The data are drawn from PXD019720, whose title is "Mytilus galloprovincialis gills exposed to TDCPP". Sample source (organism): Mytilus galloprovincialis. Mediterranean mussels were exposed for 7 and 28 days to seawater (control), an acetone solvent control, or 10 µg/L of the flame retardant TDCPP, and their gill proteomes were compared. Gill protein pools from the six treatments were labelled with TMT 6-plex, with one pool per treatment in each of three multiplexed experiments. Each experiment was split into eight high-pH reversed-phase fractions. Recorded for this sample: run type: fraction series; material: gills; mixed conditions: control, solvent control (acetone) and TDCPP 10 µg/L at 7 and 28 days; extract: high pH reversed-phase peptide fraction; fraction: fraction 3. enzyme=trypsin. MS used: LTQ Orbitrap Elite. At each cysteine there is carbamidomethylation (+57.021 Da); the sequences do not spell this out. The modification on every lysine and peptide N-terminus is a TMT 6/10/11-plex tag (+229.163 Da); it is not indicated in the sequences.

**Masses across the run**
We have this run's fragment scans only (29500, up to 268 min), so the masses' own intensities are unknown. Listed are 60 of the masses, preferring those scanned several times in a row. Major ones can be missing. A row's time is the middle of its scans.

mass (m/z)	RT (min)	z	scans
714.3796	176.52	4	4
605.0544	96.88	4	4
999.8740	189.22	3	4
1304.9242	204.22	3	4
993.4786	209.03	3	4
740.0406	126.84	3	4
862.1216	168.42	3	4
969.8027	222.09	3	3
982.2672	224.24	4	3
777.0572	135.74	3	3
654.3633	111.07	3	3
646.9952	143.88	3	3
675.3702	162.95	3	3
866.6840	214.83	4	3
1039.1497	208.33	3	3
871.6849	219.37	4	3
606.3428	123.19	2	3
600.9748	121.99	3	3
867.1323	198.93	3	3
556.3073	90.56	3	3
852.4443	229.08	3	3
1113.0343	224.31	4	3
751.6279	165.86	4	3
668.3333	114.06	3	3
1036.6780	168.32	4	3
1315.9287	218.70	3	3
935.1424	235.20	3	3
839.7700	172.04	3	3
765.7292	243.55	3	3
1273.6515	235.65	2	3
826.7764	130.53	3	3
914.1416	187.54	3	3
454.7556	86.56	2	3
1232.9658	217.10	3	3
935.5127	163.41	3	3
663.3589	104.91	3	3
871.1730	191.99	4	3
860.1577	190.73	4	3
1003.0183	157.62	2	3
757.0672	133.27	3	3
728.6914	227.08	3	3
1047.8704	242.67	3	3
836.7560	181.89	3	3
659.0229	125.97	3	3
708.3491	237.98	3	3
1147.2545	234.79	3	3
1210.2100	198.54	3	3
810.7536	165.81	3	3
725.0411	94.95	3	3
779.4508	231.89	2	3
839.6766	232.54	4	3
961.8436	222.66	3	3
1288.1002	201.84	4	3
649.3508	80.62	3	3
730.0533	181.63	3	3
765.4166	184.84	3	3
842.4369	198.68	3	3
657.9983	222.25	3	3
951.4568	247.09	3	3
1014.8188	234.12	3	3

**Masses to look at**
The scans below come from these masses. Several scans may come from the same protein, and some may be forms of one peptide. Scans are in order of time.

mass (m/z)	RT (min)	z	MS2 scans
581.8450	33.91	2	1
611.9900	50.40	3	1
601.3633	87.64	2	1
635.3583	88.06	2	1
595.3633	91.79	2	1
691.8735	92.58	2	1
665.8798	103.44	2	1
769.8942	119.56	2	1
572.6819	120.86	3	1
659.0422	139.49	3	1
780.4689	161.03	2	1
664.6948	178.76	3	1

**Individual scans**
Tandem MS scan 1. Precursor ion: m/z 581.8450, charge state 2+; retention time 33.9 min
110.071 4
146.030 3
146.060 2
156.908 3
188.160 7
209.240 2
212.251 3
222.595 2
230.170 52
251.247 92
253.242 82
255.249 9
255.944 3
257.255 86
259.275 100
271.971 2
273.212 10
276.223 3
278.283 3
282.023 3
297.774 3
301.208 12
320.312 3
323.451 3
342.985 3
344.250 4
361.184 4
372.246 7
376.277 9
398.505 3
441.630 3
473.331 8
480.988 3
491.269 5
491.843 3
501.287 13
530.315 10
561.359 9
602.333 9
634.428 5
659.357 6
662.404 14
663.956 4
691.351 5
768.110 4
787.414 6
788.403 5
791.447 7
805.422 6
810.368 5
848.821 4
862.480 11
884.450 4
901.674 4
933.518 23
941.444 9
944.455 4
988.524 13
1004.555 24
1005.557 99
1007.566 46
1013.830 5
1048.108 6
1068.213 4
Marked peaks: nothing assigned
Leading candidate: no peptide assigned

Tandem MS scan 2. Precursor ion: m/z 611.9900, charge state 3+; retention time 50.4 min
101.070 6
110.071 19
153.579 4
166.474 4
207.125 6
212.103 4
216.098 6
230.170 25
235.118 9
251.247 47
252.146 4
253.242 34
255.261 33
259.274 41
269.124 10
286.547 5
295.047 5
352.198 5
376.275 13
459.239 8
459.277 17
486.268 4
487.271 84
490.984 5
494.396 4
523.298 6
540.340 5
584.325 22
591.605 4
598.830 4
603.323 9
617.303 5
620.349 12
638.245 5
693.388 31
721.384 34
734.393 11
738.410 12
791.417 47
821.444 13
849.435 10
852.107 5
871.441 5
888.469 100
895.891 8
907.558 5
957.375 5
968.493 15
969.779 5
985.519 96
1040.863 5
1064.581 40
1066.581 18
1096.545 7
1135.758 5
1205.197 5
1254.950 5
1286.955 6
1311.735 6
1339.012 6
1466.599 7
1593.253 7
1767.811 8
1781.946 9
Marked peaks: 101.070: imm Q | 110.071: imm H | 207.125: int. PH-CO | 212.103: int. PGG | 230.170: whole tag | 235.118: int. PH | 269.124: int. PGGG | 352.198: y3-NH3 | 459.277: a3 | 487.271: b3 | 523.298: y5 | 584.325: b4 | 603.323: y6-NH3 | 617.303: y13-NH3 2+ | 620.349: y6 | 693.388: a5 | 721.384: b5 | 734.393: y8 | 791.417: y9 | 821.444: a6 | 849.435: b6 | 871.441: y10-NH3 | 888.469: y10 | 968.493: y11-NH3 | 985.519: y11 | 1096.545: y12-NH3
Leading candidate: EGAPHQPPGGGPPGPPR, almost certain, 99%
Source protein: protein kinase C (MGAL_10B011140, A0A8B6HM84)

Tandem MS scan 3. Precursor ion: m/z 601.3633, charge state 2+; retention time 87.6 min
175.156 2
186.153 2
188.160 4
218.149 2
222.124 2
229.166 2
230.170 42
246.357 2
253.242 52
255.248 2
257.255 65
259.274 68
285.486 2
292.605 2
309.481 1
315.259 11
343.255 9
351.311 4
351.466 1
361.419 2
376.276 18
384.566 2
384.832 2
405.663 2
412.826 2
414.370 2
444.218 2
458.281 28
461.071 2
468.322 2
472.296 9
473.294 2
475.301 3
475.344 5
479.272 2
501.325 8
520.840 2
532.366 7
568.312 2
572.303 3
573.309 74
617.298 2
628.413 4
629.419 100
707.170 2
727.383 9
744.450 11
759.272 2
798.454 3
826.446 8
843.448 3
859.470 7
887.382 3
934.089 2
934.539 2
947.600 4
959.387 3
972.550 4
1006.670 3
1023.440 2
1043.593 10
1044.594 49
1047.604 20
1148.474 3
Marked peaks: 230.170: whole tag | 315.259: a1 | 343.255: b1 | 376.276: y1 | 458.281: b2 | 475.344: y2 | 532.366: y3 | 573.309: b3 | 629.419: y4 | 727.383: b5 | 744.450: y5 | 798.454: a6 | 826.446: b6 | 859.470: y6
Leading candidate: LDDPGVK, almost certain, 99%
Source protein: Transaldolase (MGAL_10B014335, A0A8B6FQW6)

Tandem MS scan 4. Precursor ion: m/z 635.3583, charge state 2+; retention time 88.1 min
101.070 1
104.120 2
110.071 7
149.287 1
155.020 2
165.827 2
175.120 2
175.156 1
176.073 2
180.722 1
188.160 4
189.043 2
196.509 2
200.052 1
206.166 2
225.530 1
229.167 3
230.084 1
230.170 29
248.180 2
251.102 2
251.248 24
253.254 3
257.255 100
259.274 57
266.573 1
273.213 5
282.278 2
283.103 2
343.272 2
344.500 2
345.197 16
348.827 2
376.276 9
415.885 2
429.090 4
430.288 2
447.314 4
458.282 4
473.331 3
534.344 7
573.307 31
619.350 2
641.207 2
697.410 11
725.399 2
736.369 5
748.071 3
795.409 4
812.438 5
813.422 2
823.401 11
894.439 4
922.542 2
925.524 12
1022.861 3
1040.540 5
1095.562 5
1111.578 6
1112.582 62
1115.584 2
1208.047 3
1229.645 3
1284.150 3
Marked peaks: 230.170: whole tag | 345.197: b1 | 376.276: y1 | 430.288: a2 | 447.314: y2 | 458.282: b2 | 534.344: y3 | 573.307: b3 | 697.410: y4 | 736.369: b4 | 795.409: y5-NH3 | 812.438: y5 | 823.401: b5 | 894.439: b6 | 925.524: y6
Leading candidate: DLDYSAK, almost certain, 99%
Source protein: SCP domain-containing protein (MGAL_10B029064, A0A8B6EJQ6)

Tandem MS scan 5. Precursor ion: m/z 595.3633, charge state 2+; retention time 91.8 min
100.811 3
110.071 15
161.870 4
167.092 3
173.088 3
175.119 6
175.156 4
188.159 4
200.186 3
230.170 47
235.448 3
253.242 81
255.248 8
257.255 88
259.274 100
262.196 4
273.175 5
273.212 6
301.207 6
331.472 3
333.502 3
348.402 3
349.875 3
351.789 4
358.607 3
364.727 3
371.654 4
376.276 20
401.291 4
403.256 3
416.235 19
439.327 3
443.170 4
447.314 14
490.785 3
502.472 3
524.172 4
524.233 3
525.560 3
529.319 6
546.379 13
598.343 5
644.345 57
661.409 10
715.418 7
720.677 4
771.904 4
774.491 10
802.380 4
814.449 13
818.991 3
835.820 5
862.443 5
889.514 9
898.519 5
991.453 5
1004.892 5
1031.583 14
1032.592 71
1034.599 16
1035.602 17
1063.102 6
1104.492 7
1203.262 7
Marked peaks: 230.170: whole tag | 273.212: a1 | 301.207: b1 | 376.276: y1 | 416.235: b2 | 447.314: y2 | 529.319: b3 | 546.379: y3 | 644.345: b4 | 661.409: y4 | 774.491: y5 | 814.449: b6 | 889.514: y6
Leading candidate: ADLDVAK, almost certain, 99%
Source protein: Leucine-rich repeat protein soc-2 homolog (MGAL_10B026862, A0A8B6DVV5)

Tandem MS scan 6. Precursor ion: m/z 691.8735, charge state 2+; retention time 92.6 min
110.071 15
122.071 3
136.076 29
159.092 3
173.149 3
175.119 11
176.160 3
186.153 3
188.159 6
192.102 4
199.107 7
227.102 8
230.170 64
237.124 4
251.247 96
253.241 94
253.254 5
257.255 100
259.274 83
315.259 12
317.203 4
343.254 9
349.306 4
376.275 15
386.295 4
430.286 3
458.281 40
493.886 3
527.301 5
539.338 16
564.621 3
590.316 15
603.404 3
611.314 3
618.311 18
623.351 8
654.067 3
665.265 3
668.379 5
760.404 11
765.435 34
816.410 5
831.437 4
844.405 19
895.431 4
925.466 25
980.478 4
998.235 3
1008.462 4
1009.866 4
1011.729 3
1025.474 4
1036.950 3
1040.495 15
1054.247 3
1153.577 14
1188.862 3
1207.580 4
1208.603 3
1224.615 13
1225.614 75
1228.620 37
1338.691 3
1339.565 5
Marked peaks: 136.076: imm Y | 230.170: whole tag | 315.259: a1 | 343.254: b1 | 376.275: y1 | 430.286: a2 | 458.281: b2 | 539.338: y2 | 590.316: a3 | 618.311: b3 | 668.379: y3 | 765.435: y4 | 816.410: a5 | 844.405: b5 | 925.466: y5 | 1040.495: y6
Leading candidate: LDCPEYK, almost certain, 99%
Source protein: Heme-binding protein 2 (MGAL_10B078642, A0A8B6H3W8)

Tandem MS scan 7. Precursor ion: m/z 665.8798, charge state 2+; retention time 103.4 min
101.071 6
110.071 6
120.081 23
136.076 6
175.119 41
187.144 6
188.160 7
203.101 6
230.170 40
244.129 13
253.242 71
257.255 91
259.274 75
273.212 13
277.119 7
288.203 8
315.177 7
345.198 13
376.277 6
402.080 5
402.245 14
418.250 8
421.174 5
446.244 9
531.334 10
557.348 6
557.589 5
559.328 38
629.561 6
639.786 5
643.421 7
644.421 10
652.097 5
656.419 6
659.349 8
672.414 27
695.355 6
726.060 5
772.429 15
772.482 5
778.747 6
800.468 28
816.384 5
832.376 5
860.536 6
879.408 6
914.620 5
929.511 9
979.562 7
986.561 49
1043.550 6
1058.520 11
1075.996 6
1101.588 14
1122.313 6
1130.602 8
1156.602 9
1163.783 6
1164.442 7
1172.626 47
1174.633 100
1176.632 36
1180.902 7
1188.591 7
Marked peaks: 101.071: imm Q | 175.119: y1 | 230.170: whole tag | 288.203: y2 | 345.198: b1 | 402.245: y3 | 418.250: a2 | 446.244: b2 | 531.334: a3 | 559.328: b3 | 644.421: a4 | 659.349: y5 | 672.414: b4 | 772.429: y6 | 800.468: b5 | 929.511: b6 | 986.561: y8 | 1043.550: b7
Leading candidate: DTILQENLR, almost certain, 99%
Source protein: Guanine nucleotide-binding protein subunit alpha-12 (MGAL_10B068275, A0A8B6F720)

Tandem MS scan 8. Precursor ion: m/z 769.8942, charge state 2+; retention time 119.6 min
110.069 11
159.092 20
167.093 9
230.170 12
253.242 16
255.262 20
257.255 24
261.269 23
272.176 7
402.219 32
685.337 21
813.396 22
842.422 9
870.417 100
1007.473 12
Marked peaks: 110.069: imm H | 159.092: imm W | 230.170: whole tag | 402.219: b2 | 685.337: b5 | 813.396: b6 | 842.422: a7 | 870.417: b7 | 1007.473: b8
Leading candidate: GDPGEQGHWIIT, highly likely, 90%
Source protein: Uncharacterized protein (MGAL_10B026612, A0A8B6GEI5)

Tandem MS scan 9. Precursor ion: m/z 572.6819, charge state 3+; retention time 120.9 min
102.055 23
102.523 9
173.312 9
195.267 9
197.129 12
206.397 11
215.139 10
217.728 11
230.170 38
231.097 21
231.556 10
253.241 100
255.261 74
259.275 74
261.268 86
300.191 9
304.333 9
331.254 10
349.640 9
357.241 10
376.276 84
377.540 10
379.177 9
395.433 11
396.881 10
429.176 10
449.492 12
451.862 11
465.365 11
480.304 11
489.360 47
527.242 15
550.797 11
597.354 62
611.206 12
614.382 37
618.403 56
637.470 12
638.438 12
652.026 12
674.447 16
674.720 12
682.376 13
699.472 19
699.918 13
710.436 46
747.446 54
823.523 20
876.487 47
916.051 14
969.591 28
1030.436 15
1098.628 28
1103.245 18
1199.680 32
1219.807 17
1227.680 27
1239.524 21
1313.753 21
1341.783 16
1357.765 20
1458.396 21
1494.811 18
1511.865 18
Marked peaks: 102.055: imm E | 230.170: whole tag | 376.276: y1 | 489.360: y2 | 597.354: b3-NH3 | 614.382: b3 | 618.403: y3 | 710.436: b4-NH3 | 747.446: y4 | 823.523: b5-NH3 | 876.487: y5 | 969.591: b6 | 1098.628: b7 | 1199.680: a8 | 1227.680: b8 | 1313.753: y9-NH3
Leading candidate: RVEILEEELK, almost certain, 99%
Source protein: DUF4795 domain-containing protein (MGAL_10B048926, A0A8B6G5Q9)

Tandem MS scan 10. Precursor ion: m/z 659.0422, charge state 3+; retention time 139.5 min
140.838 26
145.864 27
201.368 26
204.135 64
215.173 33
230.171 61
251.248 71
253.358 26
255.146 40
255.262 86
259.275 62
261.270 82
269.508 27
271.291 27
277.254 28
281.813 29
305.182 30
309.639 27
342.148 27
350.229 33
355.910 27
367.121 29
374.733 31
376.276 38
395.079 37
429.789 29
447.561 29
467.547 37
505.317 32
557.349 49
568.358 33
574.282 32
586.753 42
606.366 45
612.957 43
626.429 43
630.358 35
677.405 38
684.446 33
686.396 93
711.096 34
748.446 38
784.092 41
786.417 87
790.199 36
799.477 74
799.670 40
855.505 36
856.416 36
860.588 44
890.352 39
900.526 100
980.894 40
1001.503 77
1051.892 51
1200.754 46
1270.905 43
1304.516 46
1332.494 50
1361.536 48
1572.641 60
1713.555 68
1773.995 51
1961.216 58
Marked peaks: 230.171: whole tag | 376.276: y1 | 505.317: y2 | 606.366: y3 | 677.405: y4 | 748.446: y5 | 786.417: b5 | 856.416: b6-NH3 | 1001.503: b7
Leading candidate: EEGIQSQLIAATEK, highly likely, 90%
Source protein: Proline iminopeptidase (MGAL_10B006652, A0A8B6FIV8)

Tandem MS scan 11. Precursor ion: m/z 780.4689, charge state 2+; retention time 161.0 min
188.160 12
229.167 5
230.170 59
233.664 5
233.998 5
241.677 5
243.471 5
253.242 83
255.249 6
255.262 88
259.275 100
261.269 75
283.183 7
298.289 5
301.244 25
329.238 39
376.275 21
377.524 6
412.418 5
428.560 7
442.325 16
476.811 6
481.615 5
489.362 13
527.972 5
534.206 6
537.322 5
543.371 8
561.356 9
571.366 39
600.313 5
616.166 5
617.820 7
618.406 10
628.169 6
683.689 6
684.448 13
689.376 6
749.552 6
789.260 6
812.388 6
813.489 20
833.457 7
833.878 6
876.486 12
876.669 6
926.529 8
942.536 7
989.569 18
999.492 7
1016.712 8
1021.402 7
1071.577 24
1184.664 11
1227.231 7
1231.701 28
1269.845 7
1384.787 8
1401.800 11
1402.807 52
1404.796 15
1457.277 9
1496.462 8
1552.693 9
Marked peaks: 230.170: whole tag | 301.244: a1 | 329.238: b1 | 376.275: y1 | 442.325: b2 | 489.362: y2 | 543.371: a3 | 571.366: b3 | 618.406: y3 | 684.448: b4 | 813.489: b5 | 876.486: y5 | 942.536: b6 | 989.569: y6 | 1071.577: b7 | 1184.664: b8 | 1231.701: y8
Leading candidate: VLELEEELK, highly likely, 90%

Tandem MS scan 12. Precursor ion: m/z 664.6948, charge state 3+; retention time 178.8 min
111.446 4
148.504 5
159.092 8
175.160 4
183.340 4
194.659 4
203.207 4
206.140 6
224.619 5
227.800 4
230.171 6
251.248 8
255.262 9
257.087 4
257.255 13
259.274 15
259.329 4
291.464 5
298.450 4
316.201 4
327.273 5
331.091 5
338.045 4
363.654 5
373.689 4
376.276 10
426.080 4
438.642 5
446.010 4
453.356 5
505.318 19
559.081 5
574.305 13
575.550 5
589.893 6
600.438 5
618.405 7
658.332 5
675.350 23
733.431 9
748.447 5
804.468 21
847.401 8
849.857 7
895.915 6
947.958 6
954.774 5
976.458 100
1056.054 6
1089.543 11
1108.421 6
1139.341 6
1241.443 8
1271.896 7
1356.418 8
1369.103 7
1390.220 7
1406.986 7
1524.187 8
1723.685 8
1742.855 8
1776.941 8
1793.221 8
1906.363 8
Marked peaks: 159.092: imm W | 230.171: whole tag | 376.276: y1 | 505.318: y2 | 574.305: b3 | 618.405: y3 | 675.350: b4 | 733.431: y4 | 804.468: y5 | 976.458: b6 | 1089.543: b7
Leading candidate: ENTTWDLVADIEK, almost certain, 99%
Source protein: Proline iminopeptidase (MGAL_10B006652, A0A8B6FIV8)

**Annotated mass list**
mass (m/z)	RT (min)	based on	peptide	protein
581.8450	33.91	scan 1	unknown	-
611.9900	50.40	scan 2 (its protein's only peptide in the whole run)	EGAPHQPPGGGPPGPPR	protein kinase C (A0A8B6HM84) (rests on one peptide)
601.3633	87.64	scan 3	LDDPGVK	Transaldolase (A0A8B6FQW6)
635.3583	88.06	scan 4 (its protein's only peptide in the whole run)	DLDYSAK	SCP domain-containing protein (A0A8B6EJQ6) (rests on one peptide)
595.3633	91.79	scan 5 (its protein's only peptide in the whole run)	ADLDVAK	Leucine-rich repeat protein soc-2 homolog (A0A8B6DVV5) (rests on one peptide)
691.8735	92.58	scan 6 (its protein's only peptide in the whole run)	LDCPEYK	Heme-binding protein 2 (A0A8B6H3W8) (rests on one peptide)
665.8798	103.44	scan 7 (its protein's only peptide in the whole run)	DTILQENLR	Guanine nucleotide-binding protein subunit alpha-12 (A0A8B6F720) (rests on one peptide)
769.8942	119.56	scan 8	GDPGEQGHWIIT	Uncharacterized protein (A0A8B6GEI5)
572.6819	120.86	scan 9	RVEILEEELK	DUF4795 domain-containing protein (A0A8B6G5Q9)
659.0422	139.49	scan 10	EEGIQSQLIAATEK	Proline iminopeptidase (A0A8B6FIV8)
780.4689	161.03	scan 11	VLELEEELK	-
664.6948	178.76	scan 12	ENTTWDLVADIEK	Proline iminopeptidase (A0A8B6FIV8)

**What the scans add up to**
- Scans 10 and 12: 2 peptides of Proline iminopeptidase (MGAL_10B006652, A0A8B6FIV8). These scans cover residues 85-97 and 301-314 of its 318 residues.